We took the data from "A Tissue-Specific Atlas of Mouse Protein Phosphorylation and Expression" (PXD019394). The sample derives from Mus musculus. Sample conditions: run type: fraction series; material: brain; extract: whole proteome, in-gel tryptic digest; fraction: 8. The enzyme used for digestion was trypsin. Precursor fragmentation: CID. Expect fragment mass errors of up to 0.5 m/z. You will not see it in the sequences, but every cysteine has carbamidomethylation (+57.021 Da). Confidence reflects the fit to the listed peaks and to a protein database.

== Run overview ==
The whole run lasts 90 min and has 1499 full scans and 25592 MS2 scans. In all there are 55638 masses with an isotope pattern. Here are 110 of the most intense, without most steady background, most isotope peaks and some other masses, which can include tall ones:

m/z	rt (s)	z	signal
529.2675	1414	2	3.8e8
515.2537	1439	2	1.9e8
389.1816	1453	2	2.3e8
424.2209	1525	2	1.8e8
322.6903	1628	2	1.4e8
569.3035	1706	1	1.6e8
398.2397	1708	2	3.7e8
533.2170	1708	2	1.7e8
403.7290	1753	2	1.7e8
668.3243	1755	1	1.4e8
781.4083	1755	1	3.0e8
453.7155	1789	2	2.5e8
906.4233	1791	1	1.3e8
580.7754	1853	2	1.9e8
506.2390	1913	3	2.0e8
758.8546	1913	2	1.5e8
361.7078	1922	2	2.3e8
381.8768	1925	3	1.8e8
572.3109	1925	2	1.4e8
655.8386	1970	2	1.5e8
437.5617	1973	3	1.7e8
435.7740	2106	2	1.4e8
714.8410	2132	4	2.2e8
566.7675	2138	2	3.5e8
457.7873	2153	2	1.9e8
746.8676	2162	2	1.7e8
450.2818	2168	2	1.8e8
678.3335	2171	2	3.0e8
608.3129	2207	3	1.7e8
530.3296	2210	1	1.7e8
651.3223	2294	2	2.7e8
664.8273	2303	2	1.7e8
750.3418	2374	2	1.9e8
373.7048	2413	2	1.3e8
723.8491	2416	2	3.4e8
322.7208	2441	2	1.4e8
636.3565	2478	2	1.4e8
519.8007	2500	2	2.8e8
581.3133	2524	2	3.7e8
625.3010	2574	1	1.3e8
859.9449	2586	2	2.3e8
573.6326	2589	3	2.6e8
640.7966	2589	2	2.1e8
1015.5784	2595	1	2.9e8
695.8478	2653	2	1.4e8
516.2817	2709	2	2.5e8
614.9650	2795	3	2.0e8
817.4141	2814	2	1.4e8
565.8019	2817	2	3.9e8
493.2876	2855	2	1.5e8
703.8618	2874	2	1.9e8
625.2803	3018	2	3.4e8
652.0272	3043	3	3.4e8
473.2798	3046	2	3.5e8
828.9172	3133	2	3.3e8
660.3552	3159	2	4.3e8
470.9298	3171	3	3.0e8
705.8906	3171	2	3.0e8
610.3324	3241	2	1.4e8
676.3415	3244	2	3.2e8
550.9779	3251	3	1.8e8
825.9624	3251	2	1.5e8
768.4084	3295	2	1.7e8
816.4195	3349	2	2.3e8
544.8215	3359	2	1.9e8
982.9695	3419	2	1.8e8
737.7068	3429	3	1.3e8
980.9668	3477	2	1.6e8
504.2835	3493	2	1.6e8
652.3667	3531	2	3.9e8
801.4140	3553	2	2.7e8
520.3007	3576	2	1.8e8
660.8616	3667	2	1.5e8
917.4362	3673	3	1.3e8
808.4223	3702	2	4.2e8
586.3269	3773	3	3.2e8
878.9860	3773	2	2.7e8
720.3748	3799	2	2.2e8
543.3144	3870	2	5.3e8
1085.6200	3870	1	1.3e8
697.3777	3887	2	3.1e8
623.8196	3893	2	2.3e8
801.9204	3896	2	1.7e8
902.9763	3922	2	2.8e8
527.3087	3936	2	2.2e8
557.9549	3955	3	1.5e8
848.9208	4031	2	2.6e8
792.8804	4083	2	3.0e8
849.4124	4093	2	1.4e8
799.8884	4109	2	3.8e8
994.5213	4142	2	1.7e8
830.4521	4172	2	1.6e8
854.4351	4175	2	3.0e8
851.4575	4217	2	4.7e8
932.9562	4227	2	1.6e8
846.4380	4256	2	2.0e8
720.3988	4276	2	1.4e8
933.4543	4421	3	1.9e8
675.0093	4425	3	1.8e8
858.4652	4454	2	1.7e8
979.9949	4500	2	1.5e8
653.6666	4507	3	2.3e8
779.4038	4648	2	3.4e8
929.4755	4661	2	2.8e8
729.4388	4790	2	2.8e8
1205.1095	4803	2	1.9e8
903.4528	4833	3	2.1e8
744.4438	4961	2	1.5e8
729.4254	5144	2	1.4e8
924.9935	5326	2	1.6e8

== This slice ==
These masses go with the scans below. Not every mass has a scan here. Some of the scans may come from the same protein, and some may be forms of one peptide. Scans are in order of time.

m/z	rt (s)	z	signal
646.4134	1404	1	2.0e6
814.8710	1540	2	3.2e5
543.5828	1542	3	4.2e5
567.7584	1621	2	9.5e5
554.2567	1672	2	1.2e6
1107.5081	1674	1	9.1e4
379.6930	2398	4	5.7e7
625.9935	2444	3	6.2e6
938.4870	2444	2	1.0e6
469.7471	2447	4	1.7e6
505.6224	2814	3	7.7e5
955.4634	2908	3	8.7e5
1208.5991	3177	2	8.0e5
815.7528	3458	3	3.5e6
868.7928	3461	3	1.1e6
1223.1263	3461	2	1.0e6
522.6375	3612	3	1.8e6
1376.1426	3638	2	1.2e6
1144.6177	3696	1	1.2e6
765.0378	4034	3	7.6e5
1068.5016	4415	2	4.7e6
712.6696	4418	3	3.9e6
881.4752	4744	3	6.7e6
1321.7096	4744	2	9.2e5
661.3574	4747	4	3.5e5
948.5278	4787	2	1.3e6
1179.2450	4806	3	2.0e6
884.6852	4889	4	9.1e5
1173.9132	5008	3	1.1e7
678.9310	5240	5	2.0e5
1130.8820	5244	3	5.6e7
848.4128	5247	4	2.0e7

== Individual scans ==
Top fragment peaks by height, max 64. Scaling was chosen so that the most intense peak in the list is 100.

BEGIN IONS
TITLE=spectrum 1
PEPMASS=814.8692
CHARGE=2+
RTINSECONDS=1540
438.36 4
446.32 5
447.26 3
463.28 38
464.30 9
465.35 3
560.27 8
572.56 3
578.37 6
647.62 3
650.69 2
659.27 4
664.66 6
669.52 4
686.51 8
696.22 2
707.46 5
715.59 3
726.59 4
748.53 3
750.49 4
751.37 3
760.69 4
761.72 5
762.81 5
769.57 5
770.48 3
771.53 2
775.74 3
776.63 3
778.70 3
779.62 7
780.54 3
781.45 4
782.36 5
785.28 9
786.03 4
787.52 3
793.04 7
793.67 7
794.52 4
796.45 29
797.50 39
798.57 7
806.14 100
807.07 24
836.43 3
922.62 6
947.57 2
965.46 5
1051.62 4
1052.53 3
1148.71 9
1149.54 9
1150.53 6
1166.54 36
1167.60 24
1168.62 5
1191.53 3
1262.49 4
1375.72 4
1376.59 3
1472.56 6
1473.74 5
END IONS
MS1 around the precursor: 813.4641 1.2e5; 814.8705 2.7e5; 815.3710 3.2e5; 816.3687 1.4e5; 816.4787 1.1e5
Assignments: 463.28 y4, 578.37 y5 +D, 707.46 y6 +E, 836.43 y7 +E, 965.46 y8 +E, 1191.53 y10 +PE, 1262.49 y11 +A, 1375.72 y12 +L, 438.36 b4, 664.66 b6 +PE, 793.67 b7 +E, 922.62 b8 +E, 1051.62 b9 +E, 1166.54 b10 +D, 446.32 y4-NH3, 560.27 y5-H2O, 947.57 y8-H2O, 776.63 b7-NH3, 1148.71 b10-H2O, 1149.54 b10-NH3, 806.14 precursor-H2O^2, 464.30 y4 iso1, 794.52 b7 iso1, 1052.53 b9 iso1, 1150.53 b10-NH3 iso1, 1167.60 b10 iso1, 1376.59 y12 iso1
Candidate: RPLAPEEEEDAGCR, probability 99%
From: Isoform 2 of Protein FAM131B (Fam131b, Q3TY60-2) (or a close relative)

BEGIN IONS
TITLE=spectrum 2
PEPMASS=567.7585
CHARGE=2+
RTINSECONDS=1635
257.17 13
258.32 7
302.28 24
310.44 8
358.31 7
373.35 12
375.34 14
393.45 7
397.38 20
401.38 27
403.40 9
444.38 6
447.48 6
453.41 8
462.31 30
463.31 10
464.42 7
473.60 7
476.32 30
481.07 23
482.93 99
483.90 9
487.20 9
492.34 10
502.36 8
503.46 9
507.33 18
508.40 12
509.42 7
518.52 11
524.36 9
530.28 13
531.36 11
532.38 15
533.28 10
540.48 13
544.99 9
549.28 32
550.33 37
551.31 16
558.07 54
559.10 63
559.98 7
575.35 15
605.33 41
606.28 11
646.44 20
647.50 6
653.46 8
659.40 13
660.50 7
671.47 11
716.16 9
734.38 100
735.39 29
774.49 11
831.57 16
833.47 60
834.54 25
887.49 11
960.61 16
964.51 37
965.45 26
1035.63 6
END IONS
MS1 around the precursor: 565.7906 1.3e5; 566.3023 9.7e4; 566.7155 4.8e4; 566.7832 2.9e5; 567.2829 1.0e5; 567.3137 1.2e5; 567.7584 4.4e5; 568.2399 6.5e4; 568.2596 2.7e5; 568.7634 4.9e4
Assignments: 476.32 y4, 605.33 y5 +E, 734.38 y6 +E, 833.47 y7 +V, 964.51 y8 +M, 482.93 y8^2, 1035.63 y9 +A, 518.52 y9^2, 302.28 b3 +VAM, 401.38 b4 +V, 530.28 b5 +E, 659.40 b6 +E, 774.49 b7 +N(+0.98), 831.57 b8 +G, 960.61 b9 +E, 373.35 a4, 502.36 a5, 559.10 precursor-H2O^2, 606.28 y5 iso1, 660.50 b6 iso1, 735.39 y6 iso1, 834.54 y7 iso1, 965.45 y8 iso1
Candidate: VAMVEEN(+0.98)GER, probability 98%
From: NudC domain-containing protein 3 (Nudcd3, Q8R1N4)

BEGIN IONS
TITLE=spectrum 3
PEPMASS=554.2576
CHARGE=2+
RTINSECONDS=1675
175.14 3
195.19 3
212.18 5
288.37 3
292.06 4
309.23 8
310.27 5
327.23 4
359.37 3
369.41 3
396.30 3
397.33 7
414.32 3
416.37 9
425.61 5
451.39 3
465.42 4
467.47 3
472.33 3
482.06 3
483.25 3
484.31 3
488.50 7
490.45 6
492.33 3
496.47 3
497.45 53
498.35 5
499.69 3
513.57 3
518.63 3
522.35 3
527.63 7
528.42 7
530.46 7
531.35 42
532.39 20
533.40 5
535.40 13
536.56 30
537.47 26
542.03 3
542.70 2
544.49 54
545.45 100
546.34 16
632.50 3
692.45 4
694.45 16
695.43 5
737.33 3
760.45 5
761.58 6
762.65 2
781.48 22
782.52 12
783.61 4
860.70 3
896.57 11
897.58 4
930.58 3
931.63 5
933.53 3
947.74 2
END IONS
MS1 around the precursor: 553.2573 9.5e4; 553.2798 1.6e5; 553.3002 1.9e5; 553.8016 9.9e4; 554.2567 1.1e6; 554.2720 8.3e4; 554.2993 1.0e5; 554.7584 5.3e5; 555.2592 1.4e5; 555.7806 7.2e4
Assignments: 175.14 y1 +R, 288.37 y2 +I, 359.37 y3 +A, 416.37 y4 +G, 531.35 y5 +N(+0.98), 694.45 y6 +Y, 781.48 y7 +S, 896.57 y8 +D, 497.45 y9^2 +P, 212.18 b2 +NP, 327.23 b3 +D, 414.32 b4 +S, 692.45 b6 +YN(+0.98), 933.53 b9 +GAI, 195.19 b2-NH3, 309.23 b3-H2O, 396.30 b4-H2O, 545.45 precursor-H2O^2, 532.39 y5 iso1, 695.43 y6 iso1, 782.52 y7 iso1, 897.58 y8 iso1
Candidate: NPDSYN(+0.98)GAIR, probability 98%
From: NudC domain-containing protein 3 (Nudcd3, Q8R1N4)

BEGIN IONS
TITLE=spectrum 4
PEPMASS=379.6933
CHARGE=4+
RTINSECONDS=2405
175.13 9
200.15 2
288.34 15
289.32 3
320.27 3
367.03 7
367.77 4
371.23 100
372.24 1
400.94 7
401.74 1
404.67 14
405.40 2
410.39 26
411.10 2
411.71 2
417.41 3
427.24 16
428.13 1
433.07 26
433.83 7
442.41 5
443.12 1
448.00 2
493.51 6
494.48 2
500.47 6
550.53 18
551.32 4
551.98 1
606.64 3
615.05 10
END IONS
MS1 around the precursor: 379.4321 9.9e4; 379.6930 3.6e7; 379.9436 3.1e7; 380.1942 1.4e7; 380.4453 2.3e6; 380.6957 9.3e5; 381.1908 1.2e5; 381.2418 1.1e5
Assignments: 175.13 y1 +R, 288.34 y2 +L, 615.05 b11^2 or y5
Candidate: EQGVDENETLLLR, probability 75%; or YRSAGACTAAAFLR as its M+1 isotope, probability 10%
More than one sequence is compatible with the scan.
From: Talin-2 (Tln2, Q71LX4), if the peptide is right

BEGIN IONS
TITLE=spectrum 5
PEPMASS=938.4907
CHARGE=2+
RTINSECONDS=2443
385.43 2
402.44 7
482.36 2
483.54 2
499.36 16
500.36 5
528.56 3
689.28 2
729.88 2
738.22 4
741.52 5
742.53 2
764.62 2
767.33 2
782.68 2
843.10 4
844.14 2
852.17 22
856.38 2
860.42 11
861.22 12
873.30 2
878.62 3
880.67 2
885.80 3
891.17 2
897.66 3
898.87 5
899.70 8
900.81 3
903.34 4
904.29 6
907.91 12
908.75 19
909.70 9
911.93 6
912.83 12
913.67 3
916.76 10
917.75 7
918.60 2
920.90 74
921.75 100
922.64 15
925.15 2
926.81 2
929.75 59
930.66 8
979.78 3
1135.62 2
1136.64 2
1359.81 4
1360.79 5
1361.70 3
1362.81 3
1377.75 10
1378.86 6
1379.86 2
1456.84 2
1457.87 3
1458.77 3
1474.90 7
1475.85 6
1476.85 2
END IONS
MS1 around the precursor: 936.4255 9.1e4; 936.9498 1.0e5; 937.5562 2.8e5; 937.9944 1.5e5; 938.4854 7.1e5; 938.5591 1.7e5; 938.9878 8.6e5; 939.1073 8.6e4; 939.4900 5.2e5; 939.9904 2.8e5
Assignments: 402.44 y3 +LNR, 979.78 y8, 1135.62 y9 +R, 1377.75 y11 +IE, 860.42 y14^2 +NLD, 499.36 b4, 741.52 b6 +IE, 897.66 b7 +R, 385.43 y3-NH3, 1360.79 y11-NH3, 482.36 b4-NH3, 1456.84 b12-H2O, 1457.87 b12-NH3, 929.75 precursor-H2O^2, 742.53 b6 iso1, 1136.64 y9 iso1, 1361.70 y11-NH3 iso1, 1378.86 y11 iso1, 1458.77 b12-NH3 iso1
Candidate: RNLDIERPTYTN(+0.98)LNR, probability 70%
From: Tubulin alpha-1A chain (Tuba1a, P68369) (or a close relative), if the peptide is right

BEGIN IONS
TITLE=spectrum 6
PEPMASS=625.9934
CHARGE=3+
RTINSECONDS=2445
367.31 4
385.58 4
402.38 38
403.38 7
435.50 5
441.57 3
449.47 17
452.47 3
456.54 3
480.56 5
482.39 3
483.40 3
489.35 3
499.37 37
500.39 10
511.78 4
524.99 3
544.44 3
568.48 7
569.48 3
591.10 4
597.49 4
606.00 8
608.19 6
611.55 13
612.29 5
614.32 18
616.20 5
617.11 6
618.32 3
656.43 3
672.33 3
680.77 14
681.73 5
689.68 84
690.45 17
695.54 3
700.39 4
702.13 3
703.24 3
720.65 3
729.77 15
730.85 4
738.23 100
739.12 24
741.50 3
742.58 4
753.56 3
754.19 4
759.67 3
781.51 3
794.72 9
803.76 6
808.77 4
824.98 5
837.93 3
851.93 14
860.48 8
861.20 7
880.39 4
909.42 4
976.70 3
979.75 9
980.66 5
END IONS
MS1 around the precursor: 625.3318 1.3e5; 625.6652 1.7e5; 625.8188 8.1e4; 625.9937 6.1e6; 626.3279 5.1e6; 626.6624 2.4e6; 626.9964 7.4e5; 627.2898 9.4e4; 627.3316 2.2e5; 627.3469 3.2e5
Assignments: 402.38 y3 +LNR, 781.51 y6 +YTN(+0.98), 979.75 y8 +PT, 689.68 y11^2 +IER, 499.37 b4, 741.50 b6 +IE, 449.47 b7^2 +R, 738.23 b12^2, 680.77 b11^2 or y11-H2O^2, 794.72 b13^2 or y13-H2O^2, 403.38 y3 iso1, 500.39 b4 iso1, 980.66 y8 iso1
Candidate: RNLDIERPTYTN(+0.98)LNR, probability 90%
From: Tubulin alpha-1A chain (Tuba1a, P68369) (or a close relative)

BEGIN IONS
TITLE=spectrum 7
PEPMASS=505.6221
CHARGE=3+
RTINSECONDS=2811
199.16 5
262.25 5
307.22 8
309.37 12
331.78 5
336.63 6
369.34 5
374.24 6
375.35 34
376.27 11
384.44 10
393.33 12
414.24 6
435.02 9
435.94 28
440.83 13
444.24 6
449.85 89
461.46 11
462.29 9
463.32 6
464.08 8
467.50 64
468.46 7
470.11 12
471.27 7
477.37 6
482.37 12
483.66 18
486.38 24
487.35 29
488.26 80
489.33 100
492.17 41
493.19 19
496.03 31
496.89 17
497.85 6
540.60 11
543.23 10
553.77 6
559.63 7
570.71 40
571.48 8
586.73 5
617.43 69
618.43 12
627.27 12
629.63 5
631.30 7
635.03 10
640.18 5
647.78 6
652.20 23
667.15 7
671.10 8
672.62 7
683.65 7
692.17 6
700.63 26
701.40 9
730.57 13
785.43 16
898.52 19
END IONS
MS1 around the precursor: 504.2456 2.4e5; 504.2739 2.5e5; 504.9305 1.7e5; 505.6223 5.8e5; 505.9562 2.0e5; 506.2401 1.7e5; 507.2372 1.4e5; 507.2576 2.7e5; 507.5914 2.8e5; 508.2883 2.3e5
Assignments: 262.25 y2 +SR, 375.35 y3 +I, 617.43 y5 +LE, 309.37 y5^2, 730.57 y6 +L, 414.24 b3 +KRE, 785.43 b6 +EEL, 393.33 b6^2, 898.52 b7 +L, 449.85 b7^2, 570.71 b9^2 +LE, 627.27 b10^2 +I, 671.10 b11^2 +S, 384.44 b6-H2O^2, 440.83 b7-H2O^2, 376.27 y3 iso1, 618.43 y5 iso1
Candidate: KREEELLLEISR, probability 98%
From: Choline/ethanolamine kinase (Chkb, O55229)

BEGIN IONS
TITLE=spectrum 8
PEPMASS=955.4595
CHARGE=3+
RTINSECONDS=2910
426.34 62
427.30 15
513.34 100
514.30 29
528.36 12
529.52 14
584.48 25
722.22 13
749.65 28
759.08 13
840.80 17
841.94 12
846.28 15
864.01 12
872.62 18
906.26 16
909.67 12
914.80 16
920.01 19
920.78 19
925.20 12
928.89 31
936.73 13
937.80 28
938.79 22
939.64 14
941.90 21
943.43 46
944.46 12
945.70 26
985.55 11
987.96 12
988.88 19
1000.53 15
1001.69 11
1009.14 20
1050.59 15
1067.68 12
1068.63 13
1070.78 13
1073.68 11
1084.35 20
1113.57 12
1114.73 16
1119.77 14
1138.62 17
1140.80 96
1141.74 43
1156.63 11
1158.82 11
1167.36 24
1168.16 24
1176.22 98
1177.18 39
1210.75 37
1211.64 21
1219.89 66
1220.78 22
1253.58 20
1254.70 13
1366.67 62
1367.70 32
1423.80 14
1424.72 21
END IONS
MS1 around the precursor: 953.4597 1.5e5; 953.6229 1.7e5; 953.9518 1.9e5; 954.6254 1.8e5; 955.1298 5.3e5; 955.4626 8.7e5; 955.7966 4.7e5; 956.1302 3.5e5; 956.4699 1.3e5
Assignments: 426.34 y4, 513.34 y5 +S, 584.48 y6 +A, 1068.63 y10, 749.65 y15^2, 1067.68 b11, 1138.62 b12 +A, 1253.58 b13 +D, 1366.67 b14 +L, 1423.80 b15 +G, 1084.35 b22^2, 1140.80 b23^2 +L, 1176.22 b24^2 +A, 1219.89 b25^2 +S, 1167.36 b24-H2O^2, 1210.75 b25-H2O^2, 1050.59 y10-H2O or b11-NH3, 427.30 y4 iso1, 514.30 y5 iso1, 1254.70 b13 iso1, 1367.70 b14 iso1
Candidate: LPSGPTEAEGQADLGPSTSEQNLASPGPR as its M+1 isotope, probability 45%; or LPSGPTEAEGQADLGPSTSEQN(+0.98)LASPGPR, probability 15%; or LPSGPTEAEGQADLGPSTSEQ(+0.98)NLASPGPR, probability 10%
From: C2 calcium-dependent domain-containing protein 4C (C2cd4c, Q5HZI2), if the peptide is right

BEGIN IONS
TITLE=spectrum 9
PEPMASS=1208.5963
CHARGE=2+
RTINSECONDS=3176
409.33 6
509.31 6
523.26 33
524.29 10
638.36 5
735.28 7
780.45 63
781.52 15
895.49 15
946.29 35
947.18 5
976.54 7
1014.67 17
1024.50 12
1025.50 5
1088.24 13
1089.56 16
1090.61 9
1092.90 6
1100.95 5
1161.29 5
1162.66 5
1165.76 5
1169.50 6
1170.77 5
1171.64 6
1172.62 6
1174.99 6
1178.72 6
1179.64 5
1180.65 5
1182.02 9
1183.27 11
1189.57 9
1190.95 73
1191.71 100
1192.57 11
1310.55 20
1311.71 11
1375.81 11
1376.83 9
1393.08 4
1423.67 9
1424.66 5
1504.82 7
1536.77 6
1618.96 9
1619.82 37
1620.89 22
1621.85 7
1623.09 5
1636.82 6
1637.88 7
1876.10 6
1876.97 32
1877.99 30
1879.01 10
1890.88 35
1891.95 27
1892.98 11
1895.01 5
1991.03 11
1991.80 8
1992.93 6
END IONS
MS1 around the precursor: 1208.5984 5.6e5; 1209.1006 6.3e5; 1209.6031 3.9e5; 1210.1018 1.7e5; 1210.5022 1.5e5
Assignments: 409.33 y3 +YAR, 523.26 y4 +N, 638.36 y5 +N(+0.98), 780.45 y7 +AA, 895.49 y8 +D, 1024.50 y9 +E, 1310.55 y12 +TGK, 1423.67 y13 +I, 1536.77 y14 +L, 1890.88 y17 +PEQ, 946.29 y17^2, 1014.67 y18^2 +H, 1088.24 y19^2 +F, 1636.82 b14, 509.31 b4-NH3, 735.28 b6-NH3, 976.54 b8-NH3, 1089.56 b9-NH3, 1189.57 b10-H2O, 1375.81 b12-NH3, 1504.82 b13-NH3, 1618.96 b14-H2O, 1619.82 b14-NH3, 1876.10 b17-H2O, 1876.97 b17-NH3, 1991.03 b18-NH3, 524.29 y4 iso1, 781.52 y7 iso1, 1025.50 y9 iso1, 1090.61 b9-NH3 iso1, 1311.71 y12 iso1, 1376.83 b12-NH3 iso1, 1424.66 y13 iso1, 1620.89 b14-NH3 iso1, 1637.88 b14 iso1, 1877.99 b17-NH3 iso1, 1891.95 y17 iso1
Candidate: QLFHPEQLITGKEDAAN(+0.98)NYAR, probability 70%; or QLFHPEQLITGKEDAANN(+0.98)YAR, probability 30%
These differ only in where the modification sits.
From: Tubulin alpha-1A chain (Tuba1a, P68369) (or a close relative)

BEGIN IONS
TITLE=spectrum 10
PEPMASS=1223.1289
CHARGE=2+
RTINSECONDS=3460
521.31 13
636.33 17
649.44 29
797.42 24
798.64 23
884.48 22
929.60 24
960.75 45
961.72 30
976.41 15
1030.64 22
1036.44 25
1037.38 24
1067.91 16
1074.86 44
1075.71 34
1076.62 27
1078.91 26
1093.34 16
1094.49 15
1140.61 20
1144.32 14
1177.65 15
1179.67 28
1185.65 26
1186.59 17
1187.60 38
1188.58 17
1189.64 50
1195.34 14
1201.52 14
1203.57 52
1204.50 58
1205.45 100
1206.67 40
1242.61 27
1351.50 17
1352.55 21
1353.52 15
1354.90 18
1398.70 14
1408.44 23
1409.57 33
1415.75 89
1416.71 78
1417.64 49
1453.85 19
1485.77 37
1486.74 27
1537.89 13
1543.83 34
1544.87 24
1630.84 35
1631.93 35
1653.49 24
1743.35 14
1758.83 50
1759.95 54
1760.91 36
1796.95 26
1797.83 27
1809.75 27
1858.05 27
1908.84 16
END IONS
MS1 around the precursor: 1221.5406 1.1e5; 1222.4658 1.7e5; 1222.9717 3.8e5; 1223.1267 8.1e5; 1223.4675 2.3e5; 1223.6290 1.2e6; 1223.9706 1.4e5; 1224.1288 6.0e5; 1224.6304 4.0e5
Assignments: 649.44 y5, 960.75 y8 +PTI, 1203.57 y10 +EN, 1415.75 y12 +PD, 1543.83 y13 +K, 1630.84 y14 +S, 1758.83 y16 +GA, 1858.05 y17 +V, 929.60 y17^2, 1144.32 y21^2, 1030.64 b11, 1242.61 b13 +PD, 1485.77 b15 +EN, 1796.95 b18 +PTI, 1398.70 y12-NH3, 797.42 b9-H2O, 884.48 b10-H2O, 1185.65 y10-H2O or y22-H2O^2, 961.72 y8 iso1, 1416.71 y12 iso1, 1486.74 b15 iso1, 1544.87 y13 iso1, 1631.93 y14 iso1, 1759.95 y16 iso1, 1797.83 b18 iso1
Candidate: GTMGLQVGASKPDENPTINLQFK, probability 99%
From: AP-3 complex subunit mu-2 (Ap3m2, Q8R2R9)

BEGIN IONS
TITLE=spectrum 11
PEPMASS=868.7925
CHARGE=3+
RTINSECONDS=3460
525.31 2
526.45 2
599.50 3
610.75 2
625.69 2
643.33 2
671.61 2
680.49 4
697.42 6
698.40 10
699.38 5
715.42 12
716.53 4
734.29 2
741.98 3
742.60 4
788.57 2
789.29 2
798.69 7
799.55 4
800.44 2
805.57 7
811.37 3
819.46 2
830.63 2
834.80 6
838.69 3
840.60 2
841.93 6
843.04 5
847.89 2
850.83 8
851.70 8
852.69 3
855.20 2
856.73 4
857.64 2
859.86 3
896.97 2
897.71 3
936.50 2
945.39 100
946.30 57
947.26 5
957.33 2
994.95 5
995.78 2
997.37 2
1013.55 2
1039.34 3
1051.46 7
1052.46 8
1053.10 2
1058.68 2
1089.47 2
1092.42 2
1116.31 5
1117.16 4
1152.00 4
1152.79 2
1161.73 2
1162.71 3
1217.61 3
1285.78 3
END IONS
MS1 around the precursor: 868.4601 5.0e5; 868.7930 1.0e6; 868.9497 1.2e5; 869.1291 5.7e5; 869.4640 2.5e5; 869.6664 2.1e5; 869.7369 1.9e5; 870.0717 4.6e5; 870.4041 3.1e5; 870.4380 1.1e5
Assignments: 741.98 y12^2, 945.39 y16^2, 1116.31 y19^2 +ENV, 715.42 b7, 698.40 b7-NH3, 699.38 b7-NH3 iso1, 716.53 b7 iso1
Candidate: ATEAENVPPVIPTPHHYLLSVYR as its M+1 isotope, probability 98%
From: AP-3 complex subunit mu-2 (Ap3m2, Q8R2R9)

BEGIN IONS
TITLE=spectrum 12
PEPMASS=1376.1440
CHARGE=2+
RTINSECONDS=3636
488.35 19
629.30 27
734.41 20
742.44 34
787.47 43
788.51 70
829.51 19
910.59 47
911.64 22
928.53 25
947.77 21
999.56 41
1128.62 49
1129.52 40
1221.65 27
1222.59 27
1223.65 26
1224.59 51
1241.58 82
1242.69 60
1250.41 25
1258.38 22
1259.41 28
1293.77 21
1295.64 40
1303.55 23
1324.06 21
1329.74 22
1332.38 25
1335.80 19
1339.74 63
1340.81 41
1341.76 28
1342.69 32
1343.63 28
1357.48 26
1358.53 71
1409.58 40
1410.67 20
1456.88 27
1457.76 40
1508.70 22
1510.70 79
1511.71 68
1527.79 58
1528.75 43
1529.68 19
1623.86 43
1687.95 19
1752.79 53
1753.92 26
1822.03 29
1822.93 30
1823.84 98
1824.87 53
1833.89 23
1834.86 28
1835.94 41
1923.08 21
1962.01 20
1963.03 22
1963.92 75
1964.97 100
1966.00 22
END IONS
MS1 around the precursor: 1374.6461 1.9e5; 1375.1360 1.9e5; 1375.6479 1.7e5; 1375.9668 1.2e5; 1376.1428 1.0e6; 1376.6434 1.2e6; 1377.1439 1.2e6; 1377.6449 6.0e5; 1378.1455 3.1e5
Assignments: 788.51 y7, 1224.59 y10 +CFE, 1295.64 y11 +A, 1409.58 y12 +N, 1510.70 y13 +T, 1623.86 y14 +I, 1752.79 y15 +E, 1823.84 y16 +A, 1923.08 y17 +V, 1259.41 y22^2, 629.30 b5, 742.44 b6 +L, 829.51 b7 +S, 928.53 b8 +V, 999.56 b9 +A, 1128.62 b10 +E, 1241.58 b11 +I, 1342.69 b12 +T, 1456.88 b13 +N, 1527.79 b14 +A, 1687.95 b15 +C, 1963.92 b17 +FE, 488.35 y4-NH3, 1129.52 b10 iso1, 1242.69 b11 iso1, 1343.63 b12 iso1, 1410.67 y12 iso1, 1511.71 y13 iso1, 1528.75 b14 iso1, 1753.92 y15 iso1, 1824.87 y16 iso1, 1964.97 b17 iso1
Candidate: AYHEQLSVAEITNACFEPAN(+0.98)QMVK, probability 60%; or AYHEQLSVAEITNACFEPANQ(+0.98)MVK, probability 30%
These differ only in where the modification sits.
From: Tubulin alpha-1A chain (Tuba1a, P68369) (or a close relative)

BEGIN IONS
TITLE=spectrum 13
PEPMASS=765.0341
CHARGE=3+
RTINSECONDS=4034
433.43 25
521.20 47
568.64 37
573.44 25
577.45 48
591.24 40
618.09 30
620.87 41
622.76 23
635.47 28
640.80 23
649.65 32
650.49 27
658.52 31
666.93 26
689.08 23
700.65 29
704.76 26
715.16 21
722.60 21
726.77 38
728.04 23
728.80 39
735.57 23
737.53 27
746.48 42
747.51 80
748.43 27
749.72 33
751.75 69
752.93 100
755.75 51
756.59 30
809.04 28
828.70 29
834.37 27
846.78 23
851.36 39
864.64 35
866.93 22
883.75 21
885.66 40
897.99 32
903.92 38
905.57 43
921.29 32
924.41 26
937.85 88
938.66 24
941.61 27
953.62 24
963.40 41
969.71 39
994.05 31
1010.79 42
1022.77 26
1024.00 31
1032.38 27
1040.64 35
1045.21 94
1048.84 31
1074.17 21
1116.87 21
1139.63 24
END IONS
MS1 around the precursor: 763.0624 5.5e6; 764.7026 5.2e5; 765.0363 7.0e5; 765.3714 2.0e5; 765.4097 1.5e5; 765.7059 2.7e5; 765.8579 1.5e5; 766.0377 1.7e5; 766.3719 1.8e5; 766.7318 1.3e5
Assignments: 591.24 y6, 864.64 y8 +LC, 1139.63 y10 +DC, 828.70 b8, 941.61 b9 +I, 1040.64 b10 +V, 521.20 b10^2, 577.45 b11^2 +L, 715.16 b13^2 +DC, 937.85 b17^2, 1045.21 b19^2 +NT, 573.44 y6-H2O
Candidate: RISAEGVDIVLDCLCGDNTGK as its M+1 isotope, probability 40%
From: Synaptic vesicle membrane protein VAT-1 homolog-like (Vat1l, Q80TB8), if the peptide is right

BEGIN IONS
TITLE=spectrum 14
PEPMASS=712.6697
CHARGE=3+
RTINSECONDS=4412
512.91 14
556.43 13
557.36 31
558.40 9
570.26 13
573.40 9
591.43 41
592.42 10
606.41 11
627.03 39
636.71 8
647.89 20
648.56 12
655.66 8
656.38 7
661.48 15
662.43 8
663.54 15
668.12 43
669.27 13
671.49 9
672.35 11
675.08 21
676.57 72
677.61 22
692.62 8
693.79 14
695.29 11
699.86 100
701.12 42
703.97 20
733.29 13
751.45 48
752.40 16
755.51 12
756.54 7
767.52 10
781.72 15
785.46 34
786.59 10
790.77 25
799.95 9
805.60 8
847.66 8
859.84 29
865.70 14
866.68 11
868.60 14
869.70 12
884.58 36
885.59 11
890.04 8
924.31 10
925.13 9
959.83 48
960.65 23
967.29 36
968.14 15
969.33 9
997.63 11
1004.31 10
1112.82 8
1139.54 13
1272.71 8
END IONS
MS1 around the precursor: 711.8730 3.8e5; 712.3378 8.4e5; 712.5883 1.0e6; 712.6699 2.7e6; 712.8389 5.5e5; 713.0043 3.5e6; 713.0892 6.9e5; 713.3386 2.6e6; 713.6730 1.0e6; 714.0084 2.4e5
Assignments: 591.43 y6, 751.45 y7 +C, 512.91 y9^2 +CL, 1139.54 y10 +D, 570.26 y10^2, 627.03 y11^2 +L, 676.57 y12^2 +V, 790.77 y14^2 +DI, 868.60 y16^2 +GV, 557.36 b6, 672.35 b7 +D, 785.46 b8 +I, 884.58 b9 +V, 997.63 b10 +L, 1112.82 b11 +D, 1272.71 b12 +C, 967.29 b18^2, 573.40 y6-H2O, 767.52 b8-H2O, 558.40 b6 iso1, 592.42 y6 iso1, 752.40 y7 iso1, 786.59 b8 iso1, 885.59 b9 iso1
Candidate: ISAEGVDIVLDCLCGDNTGK, probability 99%
From: Synaptic vesicle membrane protein VAT-1 homolog-like (Vat1l, Q80TB8)

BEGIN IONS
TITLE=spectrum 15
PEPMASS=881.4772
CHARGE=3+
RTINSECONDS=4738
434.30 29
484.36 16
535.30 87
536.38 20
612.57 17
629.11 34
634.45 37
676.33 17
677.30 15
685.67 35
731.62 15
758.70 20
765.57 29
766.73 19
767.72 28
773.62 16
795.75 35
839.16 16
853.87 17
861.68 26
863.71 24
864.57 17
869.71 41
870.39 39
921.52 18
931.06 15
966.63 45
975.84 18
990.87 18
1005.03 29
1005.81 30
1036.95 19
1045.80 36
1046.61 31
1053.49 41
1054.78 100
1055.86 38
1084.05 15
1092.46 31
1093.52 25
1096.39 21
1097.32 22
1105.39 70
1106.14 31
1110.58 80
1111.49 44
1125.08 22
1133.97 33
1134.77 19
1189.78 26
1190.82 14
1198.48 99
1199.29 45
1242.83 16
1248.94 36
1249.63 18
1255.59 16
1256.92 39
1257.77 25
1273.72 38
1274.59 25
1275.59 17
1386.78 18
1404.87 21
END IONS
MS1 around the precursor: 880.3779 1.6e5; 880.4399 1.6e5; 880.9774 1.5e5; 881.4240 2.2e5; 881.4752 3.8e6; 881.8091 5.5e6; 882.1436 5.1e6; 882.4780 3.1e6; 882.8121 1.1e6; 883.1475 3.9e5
Assignments: 434.30 y4, 535.30 y5 +T, 634.45 y6 +V, 765.57 y7 +M, 966.63 y9 +SN, 1053.49 y10 +S, 1110.58 y11 +G, 1273.72 y12 +Y, 1386.78 y13 +L, 484.36 b5, 612.57 b6 +K, 1256.92 b12, 629.11 b12^2, 685.67 b13^2 +L, 795.75 b15^2 +YG, 839.16 b16^2 +S, 1005.03 b19^2 +SNM, 1054.78 b20^2 +V, 1105.39 b21^2 +T, 1133.97 b22^2 +G, 1198.48 b23^2 +E, 1248.94 b24^2 +T, 861.68 b9-H2O, 1045.80 b20-H2O^2, 1096.39 b21-H2O^2, 536.38 y5 iso1, 1111.49 y11 iso1, 1257.77 b12 iso1, 1274.59 y12 iso1
Candidate: GLSLLKPLGTYILYGSSNMVTGETK, probability 99%
From: Synaptic vesicle membrane protein VAT-1 homolog-like (Vat1l, Q80TB8)

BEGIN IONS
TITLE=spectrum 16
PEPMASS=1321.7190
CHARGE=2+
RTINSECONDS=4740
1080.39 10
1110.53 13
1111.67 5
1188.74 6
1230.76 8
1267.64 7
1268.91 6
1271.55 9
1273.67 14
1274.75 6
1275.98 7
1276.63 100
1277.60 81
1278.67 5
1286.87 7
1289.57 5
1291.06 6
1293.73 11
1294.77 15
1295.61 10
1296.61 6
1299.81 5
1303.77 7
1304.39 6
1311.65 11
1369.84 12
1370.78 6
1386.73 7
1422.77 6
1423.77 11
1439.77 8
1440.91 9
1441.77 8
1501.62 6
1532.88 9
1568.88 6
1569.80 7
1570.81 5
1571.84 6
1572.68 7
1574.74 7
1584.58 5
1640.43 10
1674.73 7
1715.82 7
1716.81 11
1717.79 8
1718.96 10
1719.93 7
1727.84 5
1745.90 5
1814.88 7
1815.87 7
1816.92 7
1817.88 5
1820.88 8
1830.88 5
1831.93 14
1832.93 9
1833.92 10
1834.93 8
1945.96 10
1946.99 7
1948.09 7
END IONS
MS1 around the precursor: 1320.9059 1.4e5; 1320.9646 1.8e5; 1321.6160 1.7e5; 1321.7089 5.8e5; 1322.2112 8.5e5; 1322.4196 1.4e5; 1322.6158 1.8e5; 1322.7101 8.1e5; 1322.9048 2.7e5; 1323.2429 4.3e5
Same neutral mass as scan 15, in a different charge state and at about the same time. Shared peaks include scan 15's y11, y12 and y13.
Assignments: 1110.53 y11, 1273.67 y12 +Y, 1386.73 y13 +L, 1820.88 y17, 1080.39 y20^2 +KPL, 1369.84 b13, 1532.88 b14 +Y, 1571.84 b15-H2O, 1111.67 y11 iso1, 1274.75 y12 iso1, 1370.78 b13 iso1, 1572.68 b15-H2O iso1
Candidate: GLSLLKPLGTYILYGSSNMVTGETK, probability 60%
From: Synaptic vesicle membrane protein VAT-1 homolog-like (Vat1l, Q80TB8), if the peptide is right

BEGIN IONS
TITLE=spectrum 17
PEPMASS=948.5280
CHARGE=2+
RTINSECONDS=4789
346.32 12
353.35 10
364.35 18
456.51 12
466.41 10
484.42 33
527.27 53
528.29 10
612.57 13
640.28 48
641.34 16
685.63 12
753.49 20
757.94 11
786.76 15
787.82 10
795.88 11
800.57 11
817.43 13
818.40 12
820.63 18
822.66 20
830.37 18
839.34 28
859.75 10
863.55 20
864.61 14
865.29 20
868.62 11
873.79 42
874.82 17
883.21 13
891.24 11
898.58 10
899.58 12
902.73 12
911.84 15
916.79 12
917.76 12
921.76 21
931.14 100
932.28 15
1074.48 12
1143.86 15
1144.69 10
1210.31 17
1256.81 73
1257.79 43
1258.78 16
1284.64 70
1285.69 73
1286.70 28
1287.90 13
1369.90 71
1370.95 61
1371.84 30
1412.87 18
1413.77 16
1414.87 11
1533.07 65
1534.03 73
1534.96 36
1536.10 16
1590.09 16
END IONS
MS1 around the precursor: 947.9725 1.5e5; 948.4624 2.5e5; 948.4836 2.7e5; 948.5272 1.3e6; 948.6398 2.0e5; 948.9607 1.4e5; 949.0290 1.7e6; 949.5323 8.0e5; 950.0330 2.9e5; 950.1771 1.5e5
Relative to scan 15, the neutral mass is about 746.37 Da lighter. Shared peaks include that scan's b5, b6, b12 and b13^2. Shifted by that mass: scan 15's y11 to 364.35 (y4 here), y12 to 527.27 (y5 here), y13 to 640.28 (y6 here).
Assignments: 364.35 y4, 527.27 y5 +Y, 640.28 y6 +L, 753.49 y7 +I, 1074.48 y10 +GTY, 1284.64 y12 +PL, 1412.87 y13 +K, 863.55 y16^2 +SLL, 484.42 b5, 612.57 b6 +K, 822.66 b8 +PL, 1143.86 b11 +GTY, 1256.81 b12 +I, 1369.90 b13 +L, 685.63 b13^2, 1533.07 b14 +Y, 1590.09 b15 +G, 898.58 y8-H2O, 899.58 y8-NH3, 353.35 b4-H2O, 466.41 b5-H2O, 528.29 y5 iso1, 641.34 y6 iso1, 1144.69 b11 iso1, 1257.79 b12 iso1, 1370.95 b13 iso1, 1413.77 y13 iso1, 1534.03 b14 iso1
Candidate: GLSLLKPLGTYILYGSSN, probability 99%
From: Synaptic vesicle membrane protein VAT-1 homolog-like (Vat1l, Q80TB8)

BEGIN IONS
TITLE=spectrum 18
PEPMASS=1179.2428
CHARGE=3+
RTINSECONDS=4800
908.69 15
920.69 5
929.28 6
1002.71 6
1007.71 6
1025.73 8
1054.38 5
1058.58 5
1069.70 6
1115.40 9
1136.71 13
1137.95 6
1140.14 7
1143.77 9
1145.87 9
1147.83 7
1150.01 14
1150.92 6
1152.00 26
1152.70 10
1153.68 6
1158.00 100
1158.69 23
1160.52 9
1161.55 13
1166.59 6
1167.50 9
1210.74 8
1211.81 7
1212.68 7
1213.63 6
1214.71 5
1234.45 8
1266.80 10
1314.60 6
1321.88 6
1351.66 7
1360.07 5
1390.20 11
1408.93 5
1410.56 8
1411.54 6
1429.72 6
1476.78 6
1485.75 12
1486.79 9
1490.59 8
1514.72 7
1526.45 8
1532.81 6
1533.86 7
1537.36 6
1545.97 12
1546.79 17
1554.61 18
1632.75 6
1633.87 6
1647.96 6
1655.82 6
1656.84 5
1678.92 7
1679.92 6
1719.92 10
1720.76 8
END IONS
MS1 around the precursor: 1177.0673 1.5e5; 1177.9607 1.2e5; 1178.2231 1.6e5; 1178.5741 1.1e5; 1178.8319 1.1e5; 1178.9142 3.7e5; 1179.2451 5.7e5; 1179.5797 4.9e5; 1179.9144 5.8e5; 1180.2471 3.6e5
Assignments: 1069.70 y9, 1314.60 y12 +TGS, 1485.75 y15 +GGG, 1632.75 y16 +F, 1719.92 y17 +S, 1002.71 y19^2 +FH, 1210.74 y23^2, 1410.56 y27^2, 1554.61 y29^2 +QC, 1678.92 b15, 908.69 b16^2 +H, 1025.73 b18^2 +SF, 1161.55 b22^2, 1429.72 b28^2, 1152.70 b22-H2O^2, 1486.79 y15 iso1, 1633.87 y16 iso1, 1679.92 b15 iso1, 1720.76 y17 iso1
Candidate: KLADQCTGLQGFLVFHSFGGGTGSGFTSLLM(+15.99)ER as its M+1 isotope, probability 60%; or KLADQCTGLQ(+0.98)GFLVFHSFGGGTGSGFTSLLM(+15.99)ER, probability 20%
A deamidated peptide is hard to tell from a heavier isotope of the unmodified one.
From: Tubulin alpha-1A chain (Tuba1a, P68369) (or a close relative), if the peptide is right

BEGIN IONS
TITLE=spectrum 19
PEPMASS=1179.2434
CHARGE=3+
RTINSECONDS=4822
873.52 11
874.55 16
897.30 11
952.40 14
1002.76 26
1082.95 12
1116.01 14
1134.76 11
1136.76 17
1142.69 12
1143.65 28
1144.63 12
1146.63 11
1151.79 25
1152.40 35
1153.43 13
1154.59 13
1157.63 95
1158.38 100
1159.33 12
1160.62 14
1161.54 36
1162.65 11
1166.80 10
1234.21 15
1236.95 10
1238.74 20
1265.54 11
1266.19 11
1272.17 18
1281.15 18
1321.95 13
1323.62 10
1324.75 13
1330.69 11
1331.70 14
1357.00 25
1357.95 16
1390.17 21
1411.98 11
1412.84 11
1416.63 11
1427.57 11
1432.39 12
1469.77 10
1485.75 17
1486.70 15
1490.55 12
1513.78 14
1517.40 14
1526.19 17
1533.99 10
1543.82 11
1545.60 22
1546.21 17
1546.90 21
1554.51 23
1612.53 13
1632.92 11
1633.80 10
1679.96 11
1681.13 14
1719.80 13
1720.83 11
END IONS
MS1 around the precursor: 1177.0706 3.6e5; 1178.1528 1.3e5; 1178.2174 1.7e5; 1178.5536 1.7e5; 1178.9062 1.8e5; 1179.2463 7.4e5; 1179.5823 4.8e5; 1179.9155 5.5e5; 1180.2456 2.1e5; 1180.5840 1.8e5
Assignments: 1485.75 y15, 1632.92 y16 +F, 1719.80 y17 +S, 1002.76 y19^2 +FH, 1331.70 y25^2, 1612.53 y30^2, 874.55 b8, 1679.96 b15, 952.40 b17^2 +HS, 1082.95 b20^2 +FGG, 1234.21 b24^2, 1416.63 b13-NH3, 1633.80 y16 iso1, 1720.83 y17 iso1
Candidate: KLADQCTGLQ(+0.98)GFLVFHSFGGGTGSGFTSLLM(+15.99)ER, probability 25%; or KLADQ(+0.98)CTGLQGFLVFHSFGGGTGSGFTSLLM(+15.99)ER, probability 10%
These differ only in where the modification sits.
From: Tubulin alpha-1A chain (Tuba1a, P68369) (or a close relative), if the peptide is right

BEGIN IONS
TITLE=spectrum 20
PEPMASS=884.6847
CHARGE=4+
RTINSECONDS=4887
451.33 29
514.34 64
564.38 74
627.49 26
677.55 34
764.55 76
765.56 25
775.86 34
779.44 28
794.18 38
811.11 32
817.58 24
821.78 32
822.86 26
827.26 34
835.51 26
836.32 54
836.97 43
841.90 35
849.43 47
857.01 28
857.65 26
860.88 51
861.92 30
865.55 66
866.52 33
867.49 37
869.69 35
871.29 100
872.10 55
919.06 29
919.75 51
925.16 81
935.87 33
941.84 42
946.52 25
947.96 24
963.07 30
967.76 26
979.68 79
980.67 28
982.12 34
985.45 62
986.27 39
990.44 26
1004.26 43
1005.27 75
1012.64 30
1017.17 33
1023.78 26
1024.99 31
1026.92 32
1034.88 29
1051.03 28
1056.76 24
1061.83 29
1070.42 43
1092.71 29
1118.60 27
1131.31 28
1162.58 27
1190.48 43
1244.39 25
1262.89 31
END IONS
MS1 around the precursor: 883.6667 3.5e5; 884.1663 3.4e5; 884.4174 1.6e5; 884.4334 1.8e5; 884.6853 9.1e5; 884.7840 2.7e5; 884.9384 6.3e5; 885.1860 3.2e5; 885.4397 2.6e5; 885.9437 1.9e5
Assignments: 451.33 y3 +M(+15.99)ER, 564.38 y4 +L, 677.55 y5 +L, 764.55 y6 +S, 865.55 y7 +T, 1012.64 y8 +F, 860.88 y17^2, 1190.48 b23^2, 765.56 y6 iso1, 866.52 y7 iso1
Candidate: KLADQCTGLQGFLVFHSFGGGTGSGFTSLLM(+15.99)ER as its M+1 isotope, probability 80%
From: Tubulin alpha-1A chain (Tuba1a, P68369) (or a close relative), if the peptide is right

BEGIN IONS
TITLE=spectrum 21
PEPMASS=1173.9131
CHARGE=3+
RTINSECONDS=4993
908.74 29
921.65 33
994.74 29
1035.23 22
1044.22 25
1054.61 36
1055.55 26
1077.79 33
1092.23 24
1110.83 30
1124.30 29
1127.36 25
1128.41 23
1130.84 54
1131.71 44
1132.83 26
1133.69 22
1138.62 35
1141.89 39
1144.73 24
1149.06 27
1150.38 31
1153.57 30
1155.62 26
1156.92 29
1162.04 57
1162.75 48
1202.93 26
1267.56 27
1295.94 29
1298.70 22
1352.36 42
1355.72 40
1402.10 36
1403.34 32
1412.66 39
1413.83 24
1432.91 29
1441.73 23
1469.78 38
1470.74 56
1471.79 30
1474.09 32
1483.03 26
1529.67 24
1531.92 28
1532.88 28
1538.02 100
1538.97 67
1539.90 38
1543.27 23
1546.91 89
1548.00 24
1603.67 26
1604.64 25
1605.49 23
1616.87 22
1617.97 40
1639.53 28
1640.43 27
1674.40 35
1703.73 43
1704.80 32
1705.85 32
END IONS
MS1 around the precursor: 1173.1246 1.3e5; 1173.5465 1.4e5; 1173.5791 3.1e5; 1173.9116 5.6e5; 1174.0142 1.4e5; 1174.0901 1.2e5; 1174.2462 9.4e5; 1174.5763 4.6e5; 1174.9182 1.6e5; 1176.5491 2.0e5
Assignments: 1298.70 y12, 1355.72 y13 +G, 1412.66 y14 +G, 1469.78 y15 +G, 1616.87 y16 +F, 1703.73 y17 +S, 994.74 y19^2 +FH, 1044.22 y20^2 +V, 1202.93 y23^2 +GFL, 1402.10 y27^2, 1603.67 y30^2 +DQC, 1639.53 y31^2 +A, 1432.91 b13, 1531.92 b14 +V, 908.74 b16^2 +FH, 1162.04 b22^2, 1155.62 b11-NH3, 1413.83 y14 iso1, 1532.88 b14 iso1, 1704.80 y17 iso1
Candidate: KLADQCTGLQGFLVFHSFGGGTGSGFTSLLMER as its M+1 isotope, probability 65%; or KLADQCTGLQ(+0.98)GFLVFHSFGGGTGSGFTSLLMER, probability 10%; or KLADQ(+0.98)CTGLQGFLVFHSFGGGTGSGFTSLLMER, probability 5%
From: Tubulin alpha-1A chain (Tuba1a, P68369) (or a close relative), if the peptide is right

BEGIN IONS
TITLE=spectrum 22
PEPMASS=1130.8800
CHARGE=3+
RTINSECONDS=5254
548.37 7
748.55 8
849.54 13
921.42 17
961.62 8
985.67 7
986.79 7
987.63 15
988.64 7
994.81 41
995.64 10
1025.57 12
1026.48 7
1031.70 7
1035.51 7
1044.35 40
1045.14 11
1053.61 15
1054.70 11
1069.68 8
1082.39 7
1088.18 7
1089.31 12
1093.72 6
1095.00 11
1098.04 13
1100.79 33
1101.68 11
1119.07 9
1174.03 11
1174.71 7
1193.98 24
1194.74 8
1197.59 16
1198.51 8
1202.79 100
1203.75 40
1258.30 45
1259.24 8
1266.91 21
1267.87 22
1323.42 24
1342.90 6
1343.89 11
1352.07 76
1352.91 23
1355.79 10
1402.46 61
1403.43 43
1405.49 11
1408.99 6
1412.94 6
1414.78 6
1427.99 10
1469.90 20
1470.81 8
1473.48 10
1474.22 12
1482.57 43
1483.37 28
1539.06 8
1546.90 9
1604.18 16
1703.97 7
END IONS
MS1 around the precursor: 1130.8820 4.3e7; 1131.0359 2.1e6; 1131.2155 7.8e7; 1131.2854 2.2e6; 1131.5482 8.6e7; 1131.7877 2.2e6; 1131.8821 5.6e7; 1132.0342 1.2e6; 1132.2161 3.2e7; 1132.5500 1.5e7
Assignments: 548.37 y4, 748.55 y6 +SL, 849.54 y7 +T, 1053.61 y9 +GF, 1197.59 y11 +GS, 1355.79 y13 +GT, 1412.94 y14 +G, 1703.97 y17 +SFG, 921.42 y18^2 +H, 994.81 y19^2 +F, 1100.79 y21^2 +LV, 1174.03 y22^2 +F, 1202.79 y23^2 +G, 1266.91 y24^2 +Q, 1323.42 y25^2 +L, 1352.07 y26^2 +G, 1402.46 y27^2 +T, 1482.57 y28^2 +C, 1604.18 y30^2 +DQ, 1069.68 y30^3, 987.63 b9, 961.62 b17^2, 985.67 y19-H2O^2, 1342.90 y26-H2O^2, 1473.48 y28-H2O^2, 1044.35 y20^2 or b10, 1469.90 y15 or b29-H2O^2, 988.64 b9 iso1, 1054.70 y9 iso1, 1198.51 y11 iso1
Candidate: LADQCTGLQGFLVFHSFGGGTGSGFTSLLMER, probability 99%
From: Tubulin alpha-1A chain (Tuba1a, P68369) (or a close relative)

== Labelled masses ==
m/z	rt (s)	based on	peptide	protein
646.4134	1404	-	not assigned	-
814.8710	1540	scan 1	RPLAPEEEEDAGCR	Fam131b (or a close relative)
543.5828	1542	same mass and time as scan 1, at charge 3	RPLAPEEEEDAGCR	Fam131b (or a close relative)
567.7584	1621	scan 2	VAMVEEN(+0.98)GER	Nudcd3
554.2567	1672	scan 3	NPDSYN(+0.98)GAIR	Nudcd3
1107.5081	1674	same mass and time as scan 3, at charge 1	NPDSYN(+0.98)GAIR	Nudcd3
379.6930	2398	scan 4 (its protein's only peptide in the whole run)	EQGVDENETLLLR (uncertain)	Tln2, if the peptide is right (rests on one peptide)
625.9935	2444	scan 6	RNLDIERPTYTN(+0.98)LNR	Tuba1a (or a close relative)
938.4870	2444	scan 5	RNLDIERPTYTN(+0.98)LNR (uncertain)	Tuba1a (or a close relative), if the peptide is right
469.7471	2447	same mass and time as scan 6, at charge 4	RNLDIERPTYTN(+0.98)LNR	Tuba1a (or a close relative)
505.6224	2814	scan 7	KREEELLLEISR	Chkb
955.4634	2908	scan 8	LPSGPTEAEGQADLGPSTSEQNLASPGPR as its M+1 isotope (only a guess)	C2cd4c, if the peptide is right
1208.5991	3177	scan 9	QLFHPEQLITGKEDAAN(+0.98)NYAR (site uncertain)	Tuba1a (or a close relative)
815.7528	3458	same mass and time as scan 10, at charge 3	GTMGLQVGASKPDENPTINLQFK	Ap3m2
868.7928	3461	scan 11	ATEAENVPPVIPTPHHYLLSVYR as its M+1 isotope	Ap3m2
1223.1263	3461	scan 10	GTMGLQVGASKPDENPTINLQFK	Ap3m2
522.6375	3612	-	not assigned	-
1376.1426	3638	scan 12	AYHEQLSVAEITNACFEPAN(+0.98)QMVK (site uncertain)	Tuba1a (or a close relative)
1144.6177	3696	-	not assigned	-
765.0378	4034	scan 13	RISAEGVDIVLDCLCGDNTGK as its M+1 isotope (only a guess)	Vat1l, if the peptide is right
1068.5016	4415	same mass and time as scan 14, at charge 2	ISAEGVDIVLDCLCGDNTGK	Vat1l
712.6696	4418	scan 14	ISAEGVDIVLDCLCGDNTGK	Vat1l
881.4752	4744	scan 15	GLSLLKPLGTYILYGSSNMVTGETK	Vat1l
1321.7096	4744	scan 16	GLSLLKPLGTYILYGSSNMVTGETK (uncertain)	Vat1l, if the peptide is right
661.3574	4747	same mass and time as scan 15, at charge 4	GLSLLKPLGTYILYGSSNMVTGETK	Vat1l
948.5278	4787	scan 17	GLSLLKPLGTYILYGSSN	Vat1l
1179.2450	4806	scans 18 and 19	KLADQCTGLQGFLVFHSFGGGTGSGFTSLLM(+15.99)ER as its M+1 isotope (uncertain)	Tuba1a (or a close relative), if the peptide is right
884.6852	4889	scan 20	KLADQCTGLQGFLVFHSFGGGTGSGFTSLLM(+15.99)ER as its M+1 isotope (uncertain)	Tuba1a (or a close relative), if the peptide is right
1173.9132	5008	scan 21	KLADQCTGLQGFLVFHSFGGGTGSGFTSLLMER as its M+1 isotope (uncertain)	Tuba1a (or a close relative), if the peptide is right
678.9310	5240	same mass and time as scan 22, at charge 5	LADQCTGLQGFLVFHSFGGGTGSGFTSLLMER	Tuba1a (or a close relative)
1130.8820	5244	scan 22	LADQCTGLQGFLVFHSFGGGTGSGFTSLLMER	Tuba1a (or a close relative)
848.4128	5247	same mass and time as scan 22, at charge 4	LADQCTGLQGFLVFHSFGGGTGSGFTSLLMER	Tuba1a (or a close relative)

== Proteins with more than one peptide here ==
- Scans 2 and 3: 2 peptides of NudC domain-containing protein 3 (Nudcd3, Q8R1N4). These scans cover residues 180-189 and 228-237 of its 363 residues.
- Scans 6, 9, 12 and 22: 4 peptides of Tubulin alpha-1A chain (Tuba1a, P68369). These scans cover residues 85-105, 125-156, 215-229 and 281-304 of its 451 residues. Each could also come from a close relative. Scans 5, 18, 19, 20 and 21 may belong here too.
- Scans 10 and 11: 2 peptides of AP-3 complex subunit mu-2 (Ap3m2, Q8R2R9). These scans cover residues 39-61 and 356-378 of its 418 residues.
- Scans 14, 15 and 17: 3 peptides of Synaptic vesicle membrane protein VAT-1 homolog-like (Vat1l, Q80TB8). These scans cover residues 240-284 of its 417 residues. Scans 13 and 16 may belong here too.